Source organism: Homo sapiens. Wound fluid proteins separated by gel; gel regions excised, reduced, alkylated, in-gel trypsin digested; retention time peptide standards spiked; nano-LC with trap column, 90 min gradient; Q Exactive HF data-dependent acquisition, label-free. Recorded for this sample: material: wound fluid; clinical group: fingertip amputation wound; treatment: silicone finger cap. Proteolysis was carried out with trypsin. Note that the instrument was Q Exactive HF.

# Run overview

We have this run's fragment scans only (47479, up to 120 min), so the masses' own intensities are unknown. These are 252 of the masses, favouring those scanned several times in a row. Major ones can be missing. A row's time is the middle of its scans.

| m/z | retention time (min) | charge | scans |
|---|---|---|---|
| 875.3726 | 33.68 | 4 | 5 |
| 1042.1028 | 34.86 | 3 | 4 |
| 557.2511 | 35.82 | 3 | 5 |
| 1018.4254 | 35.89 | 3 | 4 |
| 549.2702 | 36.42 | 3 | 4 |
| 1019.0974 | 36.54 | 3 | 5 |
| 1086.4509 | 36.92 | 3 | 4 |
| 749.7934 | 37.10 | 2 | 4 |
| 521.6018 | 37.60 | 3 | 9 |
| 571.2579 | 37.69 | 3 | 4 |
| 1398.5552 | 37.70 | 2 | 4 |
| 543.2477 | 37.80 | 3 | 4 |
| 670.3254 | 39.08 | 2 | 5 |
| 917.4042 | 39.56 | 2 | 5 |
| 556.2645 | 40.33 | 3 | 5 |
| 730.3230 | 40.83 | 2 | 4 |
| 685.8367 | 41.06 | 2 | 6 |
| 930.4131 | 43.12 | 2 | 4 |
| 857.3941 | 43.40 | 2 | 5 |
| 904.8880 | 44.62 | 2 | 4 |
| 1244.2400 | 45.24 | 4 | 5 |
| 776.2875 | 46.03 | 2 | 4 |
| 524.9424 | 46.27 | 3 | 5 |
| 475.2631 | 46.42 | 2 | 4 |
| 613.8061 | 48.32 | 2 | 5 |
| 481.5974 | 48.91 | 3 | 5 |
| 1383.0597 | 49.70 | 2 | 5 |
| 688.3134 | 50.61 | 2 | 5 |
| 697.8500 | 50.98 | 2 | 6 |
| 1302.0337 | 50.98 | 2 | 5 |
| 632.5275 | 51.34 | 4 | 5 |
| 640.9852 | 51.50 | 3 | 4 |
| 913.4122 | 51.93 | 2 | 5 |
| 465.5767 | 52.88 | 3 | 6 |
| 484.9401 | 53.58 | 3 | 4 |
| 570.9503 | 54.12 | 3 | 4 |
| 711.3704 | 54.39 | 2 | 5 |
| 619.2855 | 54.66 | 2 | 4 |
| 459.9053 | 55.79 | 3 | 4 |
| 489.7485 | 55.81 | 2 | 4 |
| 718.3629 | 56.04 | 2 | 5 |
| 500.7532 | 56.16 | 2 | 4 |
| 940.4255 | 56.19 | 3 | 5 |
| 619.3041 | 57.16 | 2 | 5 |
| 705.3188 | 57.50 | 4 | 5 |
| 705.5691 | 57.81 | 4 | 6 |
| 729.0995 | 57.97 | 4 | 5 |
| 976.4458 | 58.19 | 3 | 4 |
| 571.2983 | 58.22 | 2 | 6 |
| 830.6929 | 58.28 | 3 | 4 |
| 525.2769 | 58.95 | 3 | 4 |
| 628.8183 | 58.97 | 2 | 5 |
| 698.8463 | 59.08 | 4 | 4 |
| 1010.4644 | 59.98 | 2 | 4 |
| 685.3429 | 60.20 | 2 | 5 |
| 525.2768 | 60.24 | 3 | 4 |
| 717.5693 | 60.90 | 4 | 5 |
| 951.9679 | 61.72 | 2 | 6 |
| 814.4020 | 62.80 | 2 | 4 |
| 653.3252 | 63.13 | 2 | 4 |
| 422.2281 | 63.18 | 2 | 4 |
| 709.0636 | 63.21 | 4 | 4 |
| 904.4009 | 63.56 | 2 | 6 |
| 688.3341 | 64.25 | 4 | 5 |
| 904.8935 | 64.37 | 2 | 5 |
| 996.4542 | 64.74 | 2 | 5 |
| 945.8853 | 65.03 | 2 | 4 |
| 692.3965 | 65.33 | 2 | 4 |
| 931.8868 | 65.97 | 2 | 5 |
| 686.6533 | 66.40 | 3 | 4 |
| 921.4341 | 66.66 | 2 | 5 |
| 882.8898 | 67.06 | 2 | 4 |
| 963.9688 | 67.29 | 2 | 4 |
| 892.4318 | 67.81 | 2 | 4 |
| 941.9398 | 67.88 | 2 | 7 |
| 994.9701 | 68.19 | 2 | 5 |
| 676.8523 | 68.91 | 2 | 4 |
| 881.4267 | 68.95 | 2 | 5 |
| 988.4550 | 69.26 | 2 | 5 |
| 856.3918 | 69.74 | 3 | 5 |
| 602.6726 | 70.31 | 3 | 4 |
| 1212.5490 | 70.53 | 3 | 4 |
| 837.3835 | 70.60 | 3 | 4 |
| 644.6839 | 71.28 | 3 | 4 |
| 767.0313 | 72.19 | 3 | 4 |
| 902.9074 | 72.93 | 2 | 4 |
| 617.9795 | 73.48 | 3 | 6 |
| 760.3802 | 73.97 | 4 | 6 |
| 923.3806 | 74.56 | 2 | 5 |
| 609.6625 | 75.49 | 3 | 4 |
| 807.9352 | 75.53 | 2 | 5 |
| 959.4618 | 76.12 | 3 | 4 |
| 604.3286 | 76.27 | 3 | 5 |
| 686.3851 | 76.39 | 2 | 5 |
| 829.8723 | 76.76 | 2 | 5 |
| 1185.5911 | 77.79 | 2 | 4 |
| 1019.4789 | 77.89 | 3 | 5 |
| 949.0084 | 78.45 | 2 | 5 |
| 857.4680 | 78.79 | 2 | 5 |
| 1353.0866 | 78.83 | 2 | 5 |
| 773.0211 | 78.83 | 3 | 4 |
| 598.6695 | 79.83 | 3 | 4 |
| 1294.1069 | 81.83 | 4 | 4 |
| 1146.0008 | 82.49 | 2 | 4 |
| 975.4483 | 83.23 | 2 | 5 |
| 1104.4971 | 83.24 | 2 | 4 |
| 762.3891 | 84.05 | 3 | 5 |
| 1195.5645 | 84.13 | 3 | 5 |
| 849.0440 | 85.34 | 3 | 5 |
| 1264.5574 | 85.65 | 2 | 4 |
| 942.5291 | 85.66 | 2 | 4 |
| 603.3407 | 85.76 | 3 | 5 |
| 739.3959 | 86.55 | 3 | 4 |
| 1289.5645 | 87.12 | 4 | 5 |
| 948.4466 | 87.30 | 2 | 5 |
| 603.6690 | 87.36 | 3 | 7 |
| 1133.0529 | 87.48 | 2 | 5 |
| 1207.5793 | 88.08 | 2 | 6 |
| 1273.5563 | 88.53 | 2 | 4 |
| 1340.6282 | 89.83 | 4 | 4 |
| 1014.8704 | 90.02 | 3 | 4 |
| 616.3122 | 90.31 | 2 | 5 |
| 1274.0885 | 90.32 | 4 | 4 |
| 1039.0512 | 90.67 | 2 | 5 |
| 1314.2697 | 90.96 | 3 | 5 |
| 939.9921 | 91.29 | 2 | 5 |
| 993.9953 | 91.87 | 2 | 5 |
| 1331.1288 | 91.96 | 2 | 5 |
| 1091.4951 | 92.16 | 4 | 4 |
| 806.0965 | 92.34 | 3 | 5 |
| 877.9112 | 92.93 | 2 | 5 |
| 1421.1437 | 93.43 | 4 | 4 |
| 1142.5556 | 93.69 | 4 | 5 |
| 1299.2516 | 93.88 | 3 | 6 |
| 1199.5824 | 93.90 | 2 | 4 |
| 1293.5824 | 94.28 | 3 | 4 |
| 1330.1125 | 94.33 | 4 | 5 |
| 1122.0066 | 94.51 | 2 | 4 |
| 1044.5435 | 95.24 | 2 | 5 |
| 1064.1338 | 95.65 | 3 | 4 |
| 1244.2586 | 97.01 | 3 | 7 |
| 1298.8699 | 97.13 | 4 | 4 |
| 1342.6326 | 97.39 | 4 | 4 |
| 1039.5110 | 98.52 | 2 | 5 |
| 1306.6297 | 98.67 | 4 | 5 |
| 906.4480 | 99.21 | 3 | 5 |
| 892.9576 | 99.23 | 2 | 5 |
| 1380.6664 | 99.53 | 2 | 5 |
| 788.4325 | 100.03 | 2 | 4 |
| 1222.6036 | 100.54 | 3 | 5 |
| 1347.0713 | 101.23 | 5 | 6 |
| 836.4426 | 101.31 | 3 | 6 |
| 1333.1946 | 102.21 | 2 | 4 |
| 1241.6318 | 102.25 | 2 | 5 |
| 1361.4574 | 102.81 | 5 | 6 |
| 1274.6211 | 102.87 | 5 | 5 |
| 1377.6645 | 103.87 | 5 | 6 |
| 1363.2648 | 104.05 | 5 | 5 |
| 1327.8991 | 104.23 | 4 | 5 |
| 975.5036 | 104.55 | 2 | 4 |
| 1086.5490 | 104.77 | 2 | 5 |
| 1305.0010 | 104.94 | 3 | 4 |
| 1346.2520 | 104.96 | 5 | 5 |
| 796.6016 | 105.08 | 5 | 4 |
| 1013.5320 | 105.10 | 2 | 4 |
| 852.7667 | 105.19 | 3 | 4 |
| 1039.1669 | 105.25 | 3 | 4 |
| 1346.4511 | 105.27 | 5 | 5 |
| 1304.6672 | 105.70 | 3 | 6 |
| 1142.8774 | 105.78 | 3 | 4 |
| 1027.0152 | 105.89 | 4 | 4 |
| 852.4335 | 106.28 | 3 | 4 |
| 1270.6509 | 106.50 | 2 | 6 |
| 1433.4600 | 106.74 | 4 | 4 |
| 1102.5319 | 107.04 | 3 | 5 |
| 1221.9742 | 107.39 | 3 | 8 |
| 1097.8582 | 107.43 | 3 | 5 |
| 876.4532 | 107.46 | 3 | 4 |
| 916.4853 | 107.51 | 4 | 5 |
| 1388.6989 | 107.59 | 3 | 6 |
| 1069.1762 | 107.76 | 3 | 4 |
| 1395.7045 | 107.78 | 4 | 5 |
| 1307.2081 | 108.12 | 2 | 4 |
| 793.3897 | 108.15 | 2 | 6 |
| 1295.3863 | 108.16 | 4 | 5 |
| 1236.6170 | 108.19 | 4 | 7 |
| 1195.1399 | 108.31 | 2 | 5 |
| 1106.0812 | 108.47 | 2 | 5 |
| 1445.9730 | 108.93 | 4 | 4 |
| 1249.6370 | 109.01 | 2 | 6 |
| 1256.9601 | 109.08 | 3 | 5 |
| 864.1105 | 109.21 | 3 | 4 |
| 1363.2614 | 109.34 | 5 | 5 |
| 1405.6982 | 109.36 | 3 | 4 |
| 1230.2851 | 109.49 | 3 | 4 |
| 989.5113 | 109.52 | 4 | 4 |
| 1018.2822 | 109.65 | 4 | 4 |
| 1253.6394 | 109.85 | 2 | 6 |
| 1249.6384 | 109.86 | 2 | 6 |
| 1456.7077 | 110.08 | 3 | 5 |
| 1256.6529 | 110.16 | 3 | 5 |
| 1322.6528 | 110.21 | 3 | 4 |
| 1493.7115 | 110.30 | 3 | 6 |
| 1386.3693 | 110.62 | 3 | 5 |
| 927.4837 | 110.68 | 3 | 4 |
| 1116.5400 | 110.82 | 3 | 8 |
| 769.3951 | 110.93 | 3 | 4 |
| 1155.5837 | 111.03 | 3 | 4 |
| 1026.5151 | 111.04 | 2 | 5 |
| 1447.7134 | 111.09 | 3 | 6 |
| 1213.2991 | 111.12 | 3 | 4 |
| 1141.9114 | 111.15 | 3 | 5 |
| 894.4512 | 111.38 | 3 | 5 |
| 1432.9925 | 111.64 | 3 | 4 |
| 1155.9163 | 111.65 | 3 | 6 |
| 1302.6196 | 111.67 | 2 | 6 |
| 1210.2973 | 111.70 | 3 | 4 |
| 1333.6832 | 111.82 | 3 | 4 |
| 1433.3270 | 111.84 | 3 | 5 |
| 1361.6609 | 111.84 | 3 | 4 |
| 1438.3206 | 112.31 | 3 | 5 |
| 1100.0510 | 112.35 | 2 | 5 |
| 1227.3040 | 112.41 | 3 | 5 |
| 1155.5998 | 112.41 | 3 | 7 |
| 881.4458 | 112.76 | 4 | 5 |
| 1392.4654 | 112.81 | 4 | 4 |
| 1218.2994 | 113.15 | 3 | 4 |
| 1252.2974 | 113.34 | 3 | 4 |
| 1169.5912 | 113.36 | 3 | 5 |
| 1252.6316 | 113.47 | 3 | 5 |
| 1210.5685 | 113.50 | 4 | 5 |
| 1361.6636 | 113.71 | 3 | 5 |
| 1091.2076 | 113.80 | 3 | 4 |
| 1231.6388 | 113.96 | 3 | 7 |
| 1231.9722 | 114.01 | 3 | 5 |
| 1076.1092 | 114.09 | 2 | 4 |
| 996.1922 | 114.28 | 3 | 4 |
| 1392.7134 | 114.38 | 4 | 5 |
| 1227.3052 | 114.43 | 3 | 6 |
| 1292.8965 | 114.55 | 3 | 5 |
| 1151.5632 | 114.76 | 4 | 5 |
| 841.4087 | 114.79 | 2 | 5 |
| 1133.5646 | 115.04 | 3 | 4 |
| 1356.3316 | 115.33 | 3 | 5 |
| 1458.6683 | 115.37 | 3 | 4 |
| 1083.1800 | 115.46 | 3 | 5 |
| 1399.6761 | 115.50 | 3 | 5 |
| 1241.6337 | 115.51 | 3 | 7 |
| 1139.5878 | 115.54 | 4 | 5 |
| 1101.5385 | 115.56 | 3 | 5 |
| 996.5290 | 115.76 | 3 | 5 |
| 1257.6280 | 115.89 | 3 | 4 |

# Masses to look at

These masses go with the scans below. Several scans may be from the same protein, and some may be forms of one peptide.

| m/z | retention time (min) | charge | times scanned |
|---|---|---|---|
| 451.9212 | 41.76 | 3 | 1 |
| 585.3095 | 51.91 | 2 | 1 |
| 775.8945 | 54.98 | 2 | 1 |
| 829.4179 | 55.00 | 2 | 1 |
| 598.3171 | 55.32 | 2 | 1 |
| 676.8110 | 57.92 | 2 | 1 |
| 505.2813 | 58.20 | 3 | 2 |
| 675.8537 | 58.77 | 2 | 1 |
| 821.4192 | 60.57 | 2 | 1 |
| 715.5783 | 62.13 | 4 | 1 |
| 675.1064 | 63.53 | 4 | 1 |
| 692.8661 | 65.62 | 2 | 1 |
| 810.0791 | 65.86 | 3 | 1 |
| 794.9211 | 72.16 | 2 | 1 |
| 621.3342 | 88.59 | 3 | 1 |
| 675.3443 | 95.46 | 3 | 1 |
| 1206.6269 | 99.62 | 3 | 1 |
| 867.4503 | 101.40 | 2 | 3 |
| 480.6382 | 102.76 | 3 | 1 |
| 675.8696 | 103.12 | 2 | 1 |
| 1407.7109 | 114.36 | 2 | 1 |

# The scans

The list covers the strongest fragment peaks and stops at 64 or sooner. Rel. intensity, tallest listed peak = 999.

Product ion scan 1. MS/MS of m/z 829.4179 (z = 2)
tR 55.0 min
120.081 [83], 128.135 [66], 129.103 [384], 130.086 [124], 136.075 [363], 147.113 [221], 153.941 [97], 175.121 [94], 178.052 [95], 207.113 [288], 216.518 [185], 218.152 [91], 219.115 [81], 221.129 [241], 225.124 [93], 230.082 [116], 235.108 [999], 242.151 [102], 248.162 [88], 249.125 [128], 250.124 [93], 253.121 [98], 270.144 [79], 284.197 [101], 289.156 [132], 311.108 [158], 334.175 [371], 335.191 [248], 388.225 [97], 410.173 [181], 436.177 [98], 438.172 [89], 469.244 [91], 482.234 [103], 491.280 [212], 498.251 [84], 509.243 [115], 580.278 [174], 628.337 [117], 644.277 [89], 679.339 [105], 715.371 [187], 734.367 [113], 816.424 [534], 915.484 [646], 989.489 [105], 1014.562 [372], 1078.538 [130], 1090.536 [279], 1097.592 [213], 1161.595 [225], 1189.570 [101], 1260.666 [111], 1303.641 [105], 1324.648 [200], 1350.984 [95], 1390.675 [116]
Candidates, best first:
1. YAVYM[+15.9949]VVTSHGVSTK	99%
Assigned peaks: y1 +K 147.113; y2 +T 248.162; y3 +S 335.191; y5 +GV 491.280; y6 +H 628.337; y7 +S 715.371; y8 +T 816.424; y9 +V 915.484; y10 +V 1014.562; y11 +M[+15.9949] 1161.595; y12 +Y 1324.648; b2 +YA 235.108; b3 +V 334.175; b5 +YM[+15.9949] 644.277; y1-H2O 129.103; y1-NH3 130.086; y11-CH4SO 1097.592; b5-CH4SO 580.278; b6-CH4SO 679.339; a2 207.113; int YM[+15.9949] 311.108; int VYM[+15.9949] 410.173; int VYM[+15.9949]V 509.243; immonium Y 136.075

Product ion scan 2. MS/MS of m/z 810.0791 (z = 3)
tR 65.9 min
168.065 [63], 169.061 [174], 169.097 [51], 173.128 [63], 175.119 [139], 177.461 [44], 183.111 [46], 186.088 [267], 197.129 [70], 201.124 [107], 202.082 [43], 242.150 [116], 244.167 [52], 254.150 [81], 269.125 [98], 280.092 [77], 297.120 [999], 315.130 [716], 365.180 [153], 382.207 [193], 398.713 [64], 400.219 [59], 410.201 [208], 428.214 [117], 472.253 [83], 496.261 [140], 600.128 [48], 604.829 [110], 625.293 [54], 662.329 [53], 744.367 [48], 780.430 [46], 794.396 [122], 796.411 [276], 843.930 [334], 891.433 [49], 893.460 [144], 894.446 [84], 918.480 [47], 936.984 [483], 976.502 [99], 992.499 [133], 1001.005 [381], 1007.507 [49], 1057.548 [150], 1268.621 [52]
Candidates, best first:
1. EGQIQSVVTYDLALDSGRPHSR	99%
Assigned peaks: y1 +R 175.119; y4 +PHS 496.261; y7 +SGR 796.411; y7 2+ 398.713; y11 2+ 604.829; y12 2+ +D 662.329; y14 2+ +TY 794.396; y15 2+ +V 843.930; y16 2+ +V 893.460; y17 2+ +S 936.984; y18 2+ +Q 1001.005; y19 2+ +I 1057.548; b3 +EGQ 315.130; b4 +I 428.214; y9-NH3 1007.507; y18-NH3 2+ 992.499; b2-H2O 169.061; b3-H2O 297.120; b4-H2O 410.201; b6-H2O 625.293; a4 400.219; int VT-CO 173.128; int VT-H2O 183.111; int GQ 186.088; int VT 201.124; int QI 242.150

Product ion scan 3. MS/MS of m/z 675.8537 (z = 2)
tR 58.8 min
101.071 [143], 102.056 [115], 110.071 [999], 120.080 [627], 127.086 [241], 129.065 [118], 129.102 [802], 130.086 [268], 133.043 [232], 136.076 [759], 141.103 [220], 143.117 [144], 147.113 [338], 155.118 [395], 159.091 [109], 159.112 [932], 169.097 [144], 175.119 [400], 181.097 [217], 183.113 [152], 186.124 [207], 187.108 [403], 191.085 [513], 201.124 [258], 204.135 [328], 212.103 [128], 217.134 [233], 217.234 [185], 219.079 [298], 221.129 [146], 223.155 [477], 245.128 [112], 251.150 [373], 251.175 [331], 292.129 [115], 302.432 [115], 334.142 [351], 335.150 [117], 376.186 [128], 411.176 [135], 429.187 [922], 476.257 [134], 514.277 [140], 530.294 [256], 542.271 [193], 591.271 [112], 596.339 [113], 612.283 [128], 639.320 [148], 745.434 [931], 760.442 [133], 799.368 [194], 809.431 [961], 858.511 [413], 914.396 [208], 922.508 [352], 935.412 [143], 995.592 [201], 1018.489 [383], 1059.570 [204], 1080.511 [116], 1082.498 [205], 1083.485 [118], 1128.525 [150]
Candidates, best first:
1. YQHIGLVAM[+15.9949]FR	99%
Assigned peaks: y1 +R 175.119; y5 639.320; y7 +GL 809.431; y8 +I 922.508; y9 +H 1059.570; y9 2+ 530.294; b2 +YQ 292.129; b3 +H 429.187; b4 +I 542.271; y4-CH4SO 476.257; y7-CH4SO 745.434; y8-CH4SO 858.511; b3-H2O 411.176; a4 514.277; immonium Q 101.071; immonium H 110.071; immonium F 120.080; immonium Y 136.076

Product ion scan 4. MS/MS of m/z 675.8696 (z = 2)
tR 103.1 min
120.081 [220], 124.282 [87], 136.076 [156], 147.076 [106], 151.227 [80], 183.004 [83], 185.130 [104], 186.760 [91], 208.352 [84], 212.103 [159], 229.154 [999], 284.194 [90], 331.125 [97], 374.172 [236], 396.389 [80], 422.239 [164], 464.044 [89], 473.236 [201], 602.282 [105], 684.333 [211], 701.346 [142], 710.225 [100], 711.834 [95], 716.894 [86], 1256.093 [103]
Candidates, best first:
1. VEPFEVPNPLPL	85%
Assigned peaks: y2 +PL 229.154; b4 473.236; b5 +E 602.282; b6 +V 701.346; int PN 212.103; int EPF 374.172; int PNPL 422.239; int PFEVPN 684.333; immonium F 120.081

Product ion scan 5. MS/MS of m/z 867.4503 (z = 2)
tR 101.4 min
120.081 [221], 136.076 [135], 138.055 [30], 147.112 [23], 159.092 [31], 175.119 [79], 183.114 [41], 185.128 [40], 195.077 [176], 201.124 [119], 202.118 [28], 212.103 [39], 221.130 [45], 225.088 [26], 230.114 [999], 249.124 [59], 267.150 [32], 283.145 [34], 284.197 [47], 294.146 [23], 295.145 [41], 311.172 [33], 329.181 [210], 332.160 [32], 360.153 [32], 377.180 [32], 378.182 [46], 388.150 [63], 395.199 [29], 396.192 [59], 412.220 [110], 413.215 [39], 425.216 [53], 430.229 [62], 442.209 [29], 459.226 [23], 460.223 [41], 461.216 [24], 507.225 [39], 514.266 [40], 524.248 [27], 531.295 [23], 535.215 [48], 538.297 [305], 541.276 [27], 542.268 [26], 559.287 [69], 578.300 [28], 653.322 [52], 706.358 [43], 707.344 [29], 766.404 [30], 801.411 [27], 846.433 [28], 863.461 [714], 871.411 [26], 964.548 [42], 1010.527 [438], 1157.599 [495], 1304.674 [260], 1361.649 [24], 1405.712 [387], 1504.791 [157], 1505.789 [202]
Candidates, best first:
1. TQVTFFFPLDLSYR	99%
Assigned peaks: y1 +R 175.119; y3 +SY 425.216; y4 +L 538.297; y5 +D 653.322; y6 +L 766.404; y7 +P 863.461; y8 +F 1010.527; y9 +F 1157.599; y10 +F 1304.674; y11 +T 1405.712; y12 +V 1504.791; b2 +TQ 230.114; b3 +V 329.181; b4 +T 430.229; y7-NH3 846.433; b2-H2O 212.103; b3-H2O 311.172; b4-H2O 412.220; b5-H2O 559.287; b6-H2O 706.358; b6-NH3 707.344; a2 202.118; int VT-H2O 183.114; int VT 201.124; int TF-CO 221.130; int TF 249.124; int FF-CO 267.150; int FF 295.145; int TFF-H2O 378.182; int TFF 396.192; int FFF 442.209; immonium F 120.081; immonium Y 136.076; y12 isotope 1505.789

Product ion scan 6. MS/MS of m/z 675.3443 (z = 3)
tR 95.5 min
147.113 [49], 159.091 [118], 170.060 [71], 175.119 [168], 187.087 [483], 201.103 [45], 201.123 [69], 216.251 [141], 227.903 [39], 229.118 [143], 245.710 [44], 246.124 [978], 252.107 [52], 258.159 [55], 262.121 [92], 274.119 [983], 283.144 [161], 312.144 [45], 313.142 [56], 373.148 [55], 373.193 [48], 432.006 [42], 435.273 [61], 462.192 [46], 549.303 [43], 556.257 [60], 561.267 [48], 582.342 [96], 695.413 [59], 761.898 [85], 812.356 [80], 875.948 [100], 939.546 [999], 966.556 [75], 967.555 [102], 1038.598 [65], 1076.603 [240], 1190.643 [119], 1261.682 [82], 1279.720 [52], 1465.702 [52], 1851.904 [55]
Candidates, best first:
1. SWVEFNANHPFLFFIR	99%
Assigned peaks: y1 +R 175.119; y3 +FI 435.273; y4 +F 582.342; y5 +L 695.413; y7 +PF 939.546; y8 +H 1076.603; y9 +N 1190.643; y10 +A 1261.682; y12 2+ +FN 761.898; y14 2+ +VE 875.948; b2 +SW 274.119; b3 +V 373.193; a2 246.124; int VE-CO 201.123; int VE 229.118; int NH 252.107; immonium W 159.091

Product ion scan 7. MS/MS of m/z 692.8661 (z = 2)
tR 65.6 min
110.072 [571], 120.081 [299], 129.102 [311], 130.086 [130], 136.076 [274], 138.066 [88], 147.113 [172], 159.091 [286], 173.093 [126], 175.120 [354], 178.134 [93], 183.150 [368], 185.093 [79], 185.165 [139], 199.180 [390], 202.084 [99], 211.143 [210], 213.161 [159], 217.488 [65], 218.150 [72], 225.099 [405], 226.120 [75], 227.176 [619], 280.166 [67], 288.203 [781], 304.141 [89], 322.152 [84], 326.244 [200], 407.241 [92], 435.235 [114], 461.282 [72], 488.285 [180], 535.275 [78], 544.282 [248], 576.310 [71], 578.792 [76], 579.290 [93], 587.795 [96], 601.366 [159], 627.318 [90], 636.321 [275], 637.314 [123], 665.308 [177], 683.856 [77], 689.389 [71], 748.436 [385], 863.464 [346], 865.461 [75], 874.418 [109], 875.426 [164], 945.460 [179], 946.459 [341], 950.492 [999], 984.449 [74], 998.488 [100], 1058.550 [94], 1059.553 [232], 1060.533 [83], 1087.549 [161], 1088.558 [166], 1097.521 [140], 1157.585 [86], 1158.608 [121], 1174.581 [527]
Candidates, best first:
1. LPSHSDFLAELR	99%
Assigned peaks: y1 +R 175.120; y2 +L 288.203; y4 +AE 488.285; y5 +L 601.366; y6 +F 748.436; y7 +D 863.464; y8 +S 950.492; y9 +H 1087.549; y9 2+ 544.282; y10 +S 1174.581; y10 2+ 587.795; y11 2+ +P 636.321; b2 +LP 211.143; b4 +SH 435.235; b10 1097.521; y9-H2O 2+ 535.275; y10-H2O 2+ 578.792; y10-NH3 2+ 579.290; y11-H2O 2+ 627.318; b3-H2O 280.166; a2 183.150; a4 407.241; precursor-H2O 2+ 683.856; int PS 185.093; int SH 225.099; int PSH-H2O 304.141; int PSH 322.152; immonium H 110.072; immonium F 120.081; y9 isotope 1088.558

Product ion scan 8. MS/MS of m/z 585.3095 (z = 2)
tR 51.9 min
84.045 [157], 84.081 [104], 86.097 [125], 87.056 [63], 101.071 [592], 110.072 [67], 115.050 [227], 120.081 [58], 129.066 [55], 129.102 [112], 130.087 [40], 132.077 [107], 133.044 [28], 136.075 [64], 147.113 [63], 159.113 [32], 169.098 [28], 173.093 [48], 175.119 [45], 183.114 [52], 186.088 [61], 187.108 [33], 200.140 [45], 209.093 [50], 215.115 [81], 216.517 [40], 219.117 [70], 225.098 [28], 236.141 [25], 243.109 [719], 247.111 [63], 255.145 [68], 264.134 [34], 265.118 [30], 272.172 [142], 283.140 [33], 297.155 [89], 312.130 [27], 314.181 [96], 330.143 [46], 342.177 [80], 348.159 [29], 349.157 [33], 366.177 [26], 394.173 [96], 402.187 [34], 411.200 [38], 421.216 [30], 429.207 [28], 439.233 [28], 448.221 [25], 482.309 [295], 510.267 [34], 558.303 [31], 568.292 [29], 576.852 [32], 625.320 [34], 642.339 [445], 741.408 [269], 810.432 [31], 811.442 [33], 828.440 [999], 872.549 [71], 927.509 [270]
Candidates, best first:
1. GGQVSVC[+57.0215]PLPR	99%
Assigned peaks: y1 +R 175.119; y2 +P 272.172; y4 +PL 482.309; y5 +C[+57.0215] 642.339; y6 +V 741.408; y7 +S 828.440; y8 +V 927.509; b2 +GG 115.050; b3 +Q 243.109; b4 +V 342.177; b5 +S 429.207; y2-NH3 255.145; y7-H2O 810.432; b3-H2O 225.098; b5-H2O 411.200; b6-H2O 510.267; a2 87.056; a3 215.115; a4 314.181; int VS-CO 159.113; int VS-H2O 169.098; int GQ 186.088; int VS 187.108; immonium Q-NH3 84.045; immonium L/I 86.097; immonium Q 101.071; immonium C(cam) 133.044

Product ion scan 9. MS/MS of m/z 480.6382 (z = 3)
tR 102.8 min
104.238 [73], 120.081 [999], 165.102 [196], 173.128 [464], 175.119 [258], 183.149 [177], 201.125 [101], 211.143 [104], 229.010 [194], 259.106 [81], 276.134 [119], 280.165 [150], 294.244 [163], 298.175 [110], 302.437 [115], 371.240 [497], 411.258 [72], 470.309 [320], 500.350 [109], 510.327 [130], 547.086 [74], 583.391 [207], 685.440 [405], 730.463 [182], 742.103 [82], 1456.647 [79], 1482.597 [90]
Candidates, best first:
1. SLPISLVFLVPVR	99%
Assigned peaks: y1 +R 175.119; y3 +PV 371.240; y4 +V 470.309; y5 +L 583.391; y6 +F 730.463; b2 +SL 201.125; b3 +P 298.175; b4 +I 411.258; b3-H2O 280.165; a2 173.128; int LP-CO 183.149; int LP 211.143; int PISLV 510.327; immonium F 120.081

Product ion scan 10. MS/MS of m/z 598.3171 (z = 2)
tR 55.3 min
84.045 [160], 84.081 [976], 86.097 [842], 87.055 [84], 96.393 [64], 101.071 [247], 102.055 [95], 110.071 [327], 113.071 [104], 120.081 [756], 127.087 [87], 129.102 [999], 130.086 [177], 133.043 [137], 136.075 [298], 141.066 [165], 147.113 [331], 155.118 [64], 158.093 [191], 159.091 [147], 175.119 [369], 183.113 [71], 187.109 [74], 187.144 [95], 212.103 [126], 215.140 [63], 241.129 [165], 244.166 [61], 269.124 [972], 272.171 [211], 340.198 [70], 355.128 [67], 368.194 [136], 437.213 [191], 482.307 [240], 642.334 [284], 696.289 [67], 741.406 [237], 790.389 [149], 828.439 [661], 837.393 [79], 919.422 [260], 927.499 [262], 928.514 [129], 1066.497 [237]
Compared with scan 8, this peptide measures about 26.02 Da heavier. Shared peaks include that scan's y1, y2, y4, y5, y6, y7 and y8. Shifted by that mass: scan 8's b2 to 141.066, b3 to 269.124, b4 to 368.194.
Candidates, best first:
1. [+26.0157]-GGQVSVC[+57.0215]PLPR	90%
Assigned peaks: y1 +R 175.119; y2 +P 272.171; y4 +PL 482.307; y5 +C[+57.0215] 642.334; y6 +V 741.406; y7 +S 828.439; y8 +V 927.499; b1 +[+26.0157]-G 84.045; b2 +G 141.066; b3 +Q 269.124; b4 +V 368.194; y1-NH3 158.093; b5-H2O 437.213; a2 113.071; a3 241.129; a4 340.198; int VS 187.109; immonium L/I 86.097; immonium Q 101.071; immonium C(cam) 133.043

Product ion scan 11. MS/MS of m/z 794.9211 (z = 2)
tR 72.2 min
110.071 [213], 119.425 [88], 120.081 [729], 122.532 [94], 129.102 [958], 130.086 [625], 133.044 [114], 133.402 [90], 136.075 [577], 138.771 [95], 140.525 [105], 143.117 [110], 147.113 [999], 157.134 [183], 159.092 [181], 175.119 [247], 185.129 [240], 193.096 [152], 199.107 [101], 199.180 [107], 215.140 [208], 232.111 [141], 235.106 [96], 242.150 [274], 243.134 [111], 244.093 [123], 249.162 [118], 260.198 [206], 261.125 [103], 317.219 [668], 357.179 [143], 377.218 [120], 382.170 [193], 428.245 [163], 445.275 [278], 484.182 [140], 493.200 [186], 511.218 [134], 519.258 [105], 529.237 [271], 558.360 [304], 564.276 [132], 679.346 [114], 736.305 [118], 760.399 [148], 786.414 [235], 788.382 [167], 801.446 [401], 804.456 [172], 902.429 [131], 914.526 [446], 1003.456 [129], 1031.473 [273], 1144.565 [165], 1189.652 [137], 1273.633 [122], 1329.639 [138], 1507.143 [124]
Candidates, best first:
1. KC[+57.0215]LEEKNEILQGK	85%
Assigned peaks: y1 +K 147.113; y4 +LQG 445.275; y5 +I 558.360; y7 +NE 801.446; b6 788.382; b7 +N 902.429; b8 +E 1031.473; b9 +I 1144.565; y1-H2O 129.102; y1-NH3 130.086; y4-NH3 428.245; b9-NH3 2+ 564.276; a6 760.399; precursor-NH3 2+ 786.414; int NEI 357.179; immonium C(cam) 133.044

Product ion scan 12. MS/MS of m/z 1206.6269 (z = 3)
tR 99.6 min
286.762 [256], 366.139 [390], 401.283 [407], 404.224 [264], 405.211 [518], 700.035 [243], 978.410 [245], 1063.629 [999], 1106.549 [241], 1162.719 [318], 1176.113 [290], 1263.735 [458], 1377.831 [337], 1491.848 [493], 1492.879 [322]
Candidates, best first:
1. LQYFGQSLSGGQDLTM[+15.9949]DGLVDLTVGAQGHVLLLR	60%
Assigned peaks: y3 +LLR 401.283; y10 1063.629; y12 +TV 1263.735; y14 +DL 1491.848; b3 +LQY 405.211

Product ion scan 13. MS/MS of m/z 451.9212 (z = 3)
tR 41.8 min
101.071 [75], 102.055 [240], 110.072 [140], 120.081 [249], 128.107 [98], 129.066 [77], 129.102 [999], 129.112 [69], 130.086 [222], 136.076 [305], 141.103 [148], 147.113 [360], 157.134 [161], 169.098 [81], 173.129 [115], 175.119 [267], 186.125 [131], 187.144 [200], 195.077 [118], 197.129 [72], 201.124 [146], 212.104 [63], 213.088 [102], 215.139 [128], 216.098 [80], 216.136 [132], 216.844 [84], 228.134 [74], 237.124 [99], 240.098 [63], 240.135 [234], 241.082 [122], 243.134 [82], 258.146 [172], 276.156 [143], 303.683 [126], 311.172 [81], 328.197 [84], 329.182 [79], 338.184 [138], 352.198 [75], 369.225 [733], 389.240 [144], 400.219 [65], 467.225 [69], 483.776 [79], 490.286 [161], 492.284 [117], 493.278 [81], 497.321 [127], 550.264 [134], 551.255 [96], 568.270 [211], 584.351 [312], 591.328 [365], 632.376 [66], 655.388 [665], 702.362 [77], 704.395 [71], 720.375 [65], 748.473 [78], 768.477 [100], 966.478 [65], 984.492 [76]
Candidates, best first:
1. QELNTIASKPPR	99%
Assigned peaks: y1 +R 175.119; y3 +PP 369.225; y4 +K 497.321; y5 +S 584.351; y6 +A 655.388; y6 2+ 328.197; y7 +I 768.477; y9 2+ +NT 492.284; b9 2+ 493.278; y3-NH3 352.198; y9-NH3 2+ 483.776; b2-H2O 240.098; b2-NH3 241.082; b4-H2O 467.225; b5-H2O 568.270; a1 101.071; int LNT-H2O 311.172; int LNT 329.182; int NTIA 400.219; immonium E 102.055; immonium R 129.112

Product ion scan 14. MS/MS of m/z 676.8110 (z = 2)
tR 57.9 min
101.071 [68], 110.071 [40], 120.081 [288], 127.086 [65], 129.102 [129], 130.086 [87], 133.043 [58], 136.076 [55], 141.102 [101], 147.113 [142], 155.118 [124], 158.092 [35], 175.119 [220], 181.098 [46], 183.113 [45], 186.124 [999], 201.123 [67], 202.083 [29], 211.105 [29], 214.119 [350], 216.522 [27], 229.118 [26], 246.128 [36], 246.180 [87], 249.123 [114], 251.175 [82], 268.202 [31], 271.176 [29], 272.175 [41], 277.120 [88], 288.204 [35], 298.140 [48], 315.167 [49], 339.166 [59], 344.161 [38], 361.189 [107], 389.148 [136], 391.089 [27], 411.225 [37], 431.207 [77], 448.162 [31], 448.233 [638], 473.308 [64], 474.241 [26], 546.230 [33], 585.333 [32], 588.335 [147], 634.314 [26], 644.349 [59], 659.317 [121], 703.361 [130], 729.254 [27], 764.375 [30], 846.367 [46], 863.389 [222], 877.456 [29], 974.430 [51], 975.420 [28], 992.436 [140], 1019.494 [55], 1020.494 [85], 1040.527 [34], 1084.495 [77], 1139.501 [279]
Candidates, best first:
1. NVFEC[+57.0215]N[+0.9840]DQVVK	99%
Assigned peaks: y1 +K 147.113; y2 +V 246.180; y4 +QV 473.308; y5 +D 588.335; y6 +N[+0.9840] 703.361; y7 +C[+57.0215] 863.389; y8 +E 992.436; y9 +F 1139.501; b2 +NV 214.119; b3 +F 361.189; y1-H2O 129.102; y1-NH3 130.086; y7-NH3 846.367; y8-H2O 974.430; b3-NH3 344.161; a2 186.124; int FE-CO 249.123; int FE 277.120; int C[+57.0215]N[+0.9840]D 391.089; immonium Q 101.071; immonium F 120.081; immonium C(cam) 133.043

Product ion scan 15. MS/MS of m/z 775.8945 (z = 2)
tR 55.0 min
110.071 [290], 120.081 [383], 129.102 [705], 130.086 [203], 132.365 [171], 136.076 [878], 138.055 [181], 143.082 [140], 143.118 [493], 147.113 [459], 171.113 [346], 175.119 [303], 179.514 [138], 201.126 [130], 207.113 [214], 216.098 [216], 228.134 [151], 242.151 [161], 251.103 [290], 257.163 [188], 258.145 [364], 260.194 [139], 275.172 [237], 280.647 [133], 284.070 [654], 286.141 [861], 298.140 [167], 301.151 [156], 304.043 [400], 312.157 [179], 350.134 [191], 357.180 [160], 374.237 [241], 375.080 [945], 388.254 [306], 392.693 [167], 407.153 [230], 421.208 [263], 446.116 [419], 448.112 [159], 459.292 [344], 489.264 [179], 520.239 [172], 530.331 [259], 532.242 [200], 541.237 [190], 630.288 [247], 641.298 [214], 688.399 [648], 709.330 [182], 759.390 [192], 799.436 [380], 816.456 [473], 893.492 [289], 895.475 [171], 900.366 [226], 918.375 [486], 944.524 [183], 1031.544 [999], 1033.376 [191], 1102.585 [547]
Candidates, best first:
1. GLDYASQQGTAALQK	99%
Assigned peaks: y1 +K 147.113; y2 +Q 275.172; y3 +L 388.254; y4 +A 459.292; y5 +A 530.331; y7 +GT 688.399; y8 +Q 816.456; y9 +Q 944.524; y10 +S 1031.544; y11 +A 1102.585; b2 +GL 171.113; b3 +D 286.141; b5 +YA 520.239; y1-H2O 129.102; y1-NH3 130.086; y2-H2O 257.163; y8-NH3 799.436; a2 143.118; a3 258.145; int AA 143.082; int SQ 216.098; int LQ 242.151; int GTAA 301.151; int DYA 350.134; immonium Y 136.076

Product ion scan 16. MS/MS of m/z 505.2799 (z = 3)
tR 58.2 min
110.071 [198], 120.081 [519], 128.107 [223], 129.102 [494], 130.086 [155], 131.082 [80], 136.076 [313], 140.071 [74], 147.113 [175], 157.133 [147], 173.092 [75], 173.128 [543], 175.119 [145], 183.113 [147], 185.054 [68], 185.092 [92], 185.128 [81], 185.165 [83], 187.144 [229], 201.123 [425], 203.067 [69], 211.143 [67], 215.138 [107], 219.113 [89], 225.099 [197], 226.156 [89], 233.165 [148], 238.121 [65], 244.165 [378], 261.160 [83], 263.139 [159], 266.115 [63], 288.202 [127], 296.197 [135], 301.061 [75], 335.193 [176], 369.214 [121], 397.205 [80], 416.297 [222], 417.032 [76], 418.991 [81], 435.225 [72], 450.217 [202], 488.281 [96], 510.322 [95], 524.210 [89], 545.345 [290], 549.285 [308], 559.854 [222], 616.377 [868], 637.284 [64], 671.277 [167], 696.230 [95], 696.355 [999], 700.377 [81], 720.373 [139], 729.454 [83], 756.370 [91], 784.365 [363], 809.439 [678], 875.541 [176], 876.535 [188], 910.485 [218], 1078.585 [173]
Candidates, best first:
1. LPSHSDFLAELRK isolated at M+1	99%
Assigned peaks: y1 +K 147.113; y3 +LR 416.297; y4 +E 545.345; y5 +A 616.377; y6 +L 729.454; y7 +F 876.535; y9 +SD 1078.585; y12 2+ +PSH 700.377; b2 +LP 211.143; b6 637.284; b7 +F 784.365; y1-H2O 129.102; y1-NH3 130.086; a7 756.370; int PSHSD 524.210; int PSHSDF 671.277; immonium H 110.071; immonium F 120.081

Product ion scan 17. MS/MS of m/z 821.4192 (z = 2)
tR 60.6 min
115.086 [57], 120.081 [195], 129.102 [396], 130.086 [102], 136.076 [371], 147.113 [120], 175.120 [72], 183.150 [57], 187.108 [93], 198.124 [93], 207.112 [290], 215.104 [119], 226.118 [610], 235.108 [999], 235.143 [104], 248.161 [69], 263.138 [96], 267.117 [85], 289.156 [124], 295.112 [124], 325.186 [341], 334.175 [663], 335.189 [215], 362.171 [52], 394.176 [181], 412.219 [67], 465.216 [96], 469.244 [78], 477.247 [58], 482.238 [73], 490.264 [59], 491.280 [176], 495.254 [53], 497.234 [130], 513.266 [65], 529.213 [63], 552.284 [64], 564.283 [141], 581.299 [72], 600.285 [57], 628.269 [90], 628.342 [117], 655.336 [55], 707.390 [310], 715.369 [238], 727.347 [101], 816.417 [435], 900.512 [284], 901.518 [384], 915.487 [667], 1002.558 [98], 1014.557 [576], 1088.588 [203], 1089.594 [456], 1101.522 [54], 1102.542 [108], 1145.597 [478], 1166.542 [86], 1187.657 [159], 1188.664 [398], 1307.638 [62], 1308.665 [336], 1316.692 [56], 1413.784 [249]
Relative to scan 1, the neutral mass is about 16.00 Da lighter. The peaks in common include scan 1's y2, y3, y5, y6, y7, y8, y9 and y10. Shifted by that mass: scan 1's b5 to 628.269, y11 to 1145.597, y12 to 1308.665.
Candidates, best first:
1. YAVYMVVTSHGVSTK	99%
Assigned peaks: y1 +K 147.113; y2 +T 248.161; y3 +S 335.189; y5 +GV 491.280; y6 +H 628.342; y7 +S 715.369; y8 +T 816.417; y9 +V 915.487; y10 +V 1014.557; y11 +M 1145.597; y12 +Y 1308.665; b2 +YA 235.108; b3 +V 334.175; b4 +Y 497.234; b5 +M 628.269; b6 +V 727.347; b12 1307.638; y1-H2O 129.102; y1-NH3 130.086; a2 207.112; a4 469.244; a5 600.285; int VS 187.108; int VY-CO 235.143; int VY 263.138; int YM-CO 267.117; int YM 295.112; int VYM 394.176; int AVYM 465.216; immonium Y 136.076
Likely co-fragmented peptide: KVPQVSTPTLVEVSR, charge 2, m/z 820.47; its peaks: y1 175.120; y4 490.264; y8 900.512; y10 1088.588; y11 1187.657

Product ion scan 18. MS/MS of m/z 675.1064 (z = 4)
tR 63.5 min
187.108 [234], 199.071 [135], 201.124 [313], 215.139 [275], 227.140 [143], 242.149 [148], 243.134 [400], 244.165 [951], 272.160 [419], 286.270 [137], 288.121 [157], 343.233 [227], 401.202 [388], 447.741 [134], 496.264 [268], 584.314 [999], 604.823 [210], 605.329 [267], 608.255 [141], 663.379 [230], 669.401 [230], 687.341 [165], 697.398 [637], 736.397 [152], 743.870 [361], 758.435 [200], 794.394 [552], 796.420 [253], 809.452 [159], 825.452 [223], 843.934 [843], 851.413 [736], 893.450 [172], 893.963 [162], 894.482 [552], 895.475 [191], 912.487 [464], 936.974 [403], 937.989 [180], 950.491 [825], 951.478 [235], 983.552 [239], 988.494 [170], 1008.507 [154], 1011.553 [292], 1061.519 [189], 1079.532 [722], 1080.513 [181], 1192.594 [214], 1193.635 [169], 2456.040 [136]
Relative to scan 2, this peptide measures about 269.18 Da heavier. Recurring here: scan 2's y4, y7, y11 2+, y14 2+, y15 2+, y16 2+ and y17 2+. Shifted by that mass: that scan's b3 to 584.314 (b5 here), b4 to 697.398 (b6 here).
Candidates, best first:
1. LREGQIQSVVTYDLALDSGRPHSR	90%
Assigned peaks: y4 496.264; y7 +SGR 796.420; y11 2+ 604.823; y13 2+ +YD 743.870; y14 2+ +T 794.394; y15 2+ +V 843.934; y16 2+ +V 893.450; y17 2+ +S 936.974; b5 584.314; b6 +I 697.398; b7 +Q 825.452; b8 +S 912.487; b9 +V 1011.553; b8-H2O 894.482; b8-NH3 895.475; b8-H2O 2+ 447.741; a6 669.401; int SV 187.108; int VT 201.124; int QI 242.149; y11 2+ isotope 605.329

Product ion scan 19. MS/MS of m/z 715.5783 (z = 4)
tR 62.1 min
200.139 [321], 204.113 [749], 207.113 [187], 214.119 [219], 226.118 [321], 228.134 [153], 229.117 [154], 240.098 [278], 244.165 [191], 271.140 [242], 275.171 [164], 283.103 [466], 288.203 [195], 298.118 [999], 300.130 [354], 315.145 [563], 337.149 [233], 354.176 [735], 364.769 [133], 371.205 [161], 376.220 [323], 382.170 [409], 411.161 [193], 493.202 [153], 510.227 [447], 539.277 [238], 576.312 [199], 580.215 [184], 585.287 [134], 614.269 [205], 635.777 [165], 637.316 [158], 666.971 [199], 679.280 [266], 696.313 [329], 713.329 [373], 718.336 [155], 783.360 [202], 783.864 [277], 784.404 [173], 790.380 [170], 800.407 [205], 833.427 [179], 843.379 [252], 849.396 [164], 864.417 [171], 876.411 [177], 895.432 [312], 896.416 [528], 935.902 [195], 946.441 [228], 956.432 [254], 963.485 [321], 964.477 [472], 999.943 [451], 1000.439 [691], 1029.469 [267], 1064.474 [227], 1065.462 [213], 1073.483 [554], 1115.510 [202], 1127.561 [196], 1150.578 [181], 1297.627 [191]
Candidates, best first:
1. WQEGNVFSC[+57.0215]SVMHEALH[+57.0215]NHYTQK	30%
2. WQEGNVFSC[+57.0215]SVMHE[+57.0215]ALHNHYTQK	5%
Assigned peaks (best match): y2 +QK 275.171; y3 +T 376.220; y4 +Y 539.277; y5 3+ +H 226.118; y6 +N 790.380; y10 1297.627; y12 2+ +MH 783.360; y14 2+ +SV 876.411; y15 2+ +C[+57.0215] 956.432; y16 2+ +S 999.943; y16 3+ 666.971; y17 2+ +F 1073.483; b2 +WQ 315.145; y9-H2O 1150.578; y17-H2O 2+ 1064.474; b2-NH3 298.118; b6-H2O 696.313; b7-H2O 843.379; int GNV 271.140; y12 2+ isotope 783.864; y16 2+ isotope 1000.439

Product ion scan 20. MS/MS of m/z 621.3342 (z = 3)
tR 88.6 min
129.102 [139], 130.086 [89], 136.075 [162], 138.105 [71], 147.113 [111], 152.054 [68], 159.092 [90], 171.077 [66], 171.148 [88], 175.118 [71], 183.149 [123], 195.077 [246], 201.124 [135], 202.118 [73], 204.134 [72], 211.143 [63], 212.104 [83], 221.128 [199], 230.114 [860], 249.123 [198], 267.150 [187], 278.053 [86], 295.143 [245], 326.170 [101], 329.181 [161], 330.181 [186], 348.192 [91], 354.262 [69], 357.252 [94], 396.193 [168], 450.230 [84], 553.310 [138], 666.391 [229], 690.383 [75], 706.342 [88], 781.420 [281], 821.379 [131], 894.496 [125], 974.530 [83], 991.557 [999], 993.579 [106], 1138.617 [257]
Relative to scan 5, this peptide measures about 128.09 Da heavier. Shared peaks include scan 5's b2 and b3. Moved by the same mass: that scan's y3 to 553.310 (y4 here), y4 to 666.391 (y5 here), y5 to 781.420 (y6 here), y6 to 894.496 (y7 here), y7 to 991.557 (y8 here).
Candidates, best first:
1. TQVTFFFPLDLSYRK	99%
Assigned peaks: y1 +K 147.113; y4 +SYR 553.310; y5 +L 666.391; y6 +D 781.420; y7 +L 894.496; y8 +P 991.557; y9 +F 1138.617; b2 +TQ 230.114; b3 +V 329.181; y1-H2O 129.102; y1-NH3 130.086; y8-NH3 974.530; b2-H2O 212.104; a2 202.118; int PL-CO 183.149; int VT 201.124; int PL 211.143; int TF-CO 221.128; int TF 249.123; int FF-CO 267.150; int FF 295.143; int PLD 326.170; int VTF-H2O 330.181; int VTF 348.192; int TFF 396.193; immonium Y 136.075

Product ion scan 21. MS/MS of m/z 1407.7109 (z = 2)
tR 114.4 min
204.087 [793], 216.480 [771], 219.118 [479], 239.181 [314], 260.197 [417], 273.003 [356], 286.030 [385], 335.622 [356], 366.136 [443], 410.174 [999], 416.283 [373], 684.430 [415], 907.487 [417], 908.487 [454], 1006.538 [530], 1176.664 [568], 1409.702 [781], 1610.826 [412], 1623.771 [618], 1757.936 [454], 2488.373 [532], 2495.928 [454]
Candidates, best first:
1. M[+15.9949]VYLGLSDYFFNTAGLVYQEAGVLK	90%
Assigned peaks: y2 +LK 260.197; y4 +GV 416.283; y8 907.487; y11 +GLV 1176.664; b3 +M[+15.9949]VY 410.174; a2 219.118; y8 isotope 908.487

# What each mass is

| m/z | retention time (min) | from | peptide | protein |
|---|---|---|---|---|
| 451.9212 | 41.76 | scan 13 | QELNTIASKPPR | ITGAM |
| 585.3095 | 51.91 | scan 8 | GGQVSVC[+57.0215]PLPR | ITGAM (or a close relative) |
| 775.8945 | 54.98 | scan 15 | GLDYASQQGTAALQK | BPI |
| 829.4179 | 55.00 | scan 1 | YAVYM[+15.9949]VVTSHGVSTK | ITGAM |
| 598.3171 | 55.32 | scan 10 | [+26.0157]-GGQVSVC[+57.0215]PLPR | ITGAM (or a close relative) |
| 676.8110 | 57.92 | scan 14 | NVFEC[+57.0215]N[+0.9840]DQVVK | ITGAM |
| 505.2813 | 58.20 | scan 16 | LPSHSDFLAELRK isolated at M+1 | ITGAM |
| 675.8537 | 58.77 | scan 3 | YQHIGLVAM[+15.9949]FR | ITGAM |
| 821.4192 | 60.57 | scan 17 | YAVYMVVTSHGVSTK | ITGAM |
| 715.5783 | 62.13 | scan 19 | WQEGNVFSC[+57.0215]SVMHEALH[+57.0215]NHYTQK (only a guess) | IGHG4, if the peptide is right |
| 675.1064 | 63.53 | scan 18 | LREGQIQSVVTYDLALDSGRPHSR | ITGAM |
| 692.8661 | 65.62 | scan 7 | LPSHSDFLAELR | ITGAM |
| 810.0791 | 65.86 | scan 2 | EGQIQSVVTYDLALDSGRPHSR | ITGAM |
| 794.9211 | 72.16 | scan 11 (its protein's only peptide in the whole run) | KC[+57.0215]LEEKNEILQGK | NUMA1 (rests on one peptide) |
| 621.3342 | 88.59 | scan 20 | TQVTFFFPLDLSYRK | ITGAM |
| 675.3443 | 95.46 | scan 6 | SWVEFNANHPFLFFIR | SERPINB12 |
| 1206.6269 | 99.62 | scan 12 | LQYFGQSLSGGQDLTM[+15.9949]DGLVDLTVGAQGHVLLLR (uncertain) | ITGAM, if the peptide is right |
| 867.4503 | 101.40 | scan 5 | TQVTFFFPLDLSYR | ITGAM |
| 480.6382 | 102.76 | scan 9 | SLPISLVFLVPVR | ITGAM |
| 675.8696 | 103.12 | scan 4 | VEPFEVPNPLPL | ITGAM |
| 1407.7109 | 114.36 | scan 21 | M[+15.9949]VYLGLSDYFFNTAGLVYQEAGVLK | BPI |

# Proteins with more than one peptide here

- Scans 1, 2, 3, 4, 5, 7, 8, 9, 10, 13, 14, 16, 17, 18 and 20: 13 peptides of Integrin alpha-M (ITGAM, P11215). These scans cover residues 298-309, 426-436, 488-498, 634-644, 665-688, 816-830, 923-937, 964-976, 1004-1016 and 1097-1108 of its 1152 residues. 1 of the peptides could also come from a close relative. Scan 12 may belong here too.
- Scans 15 and 21: 2 peptides of Bactericidal permeability-increasing protein (BPI, P17213). These scans cover residues 44-58 and 284-308 of its 487 residues.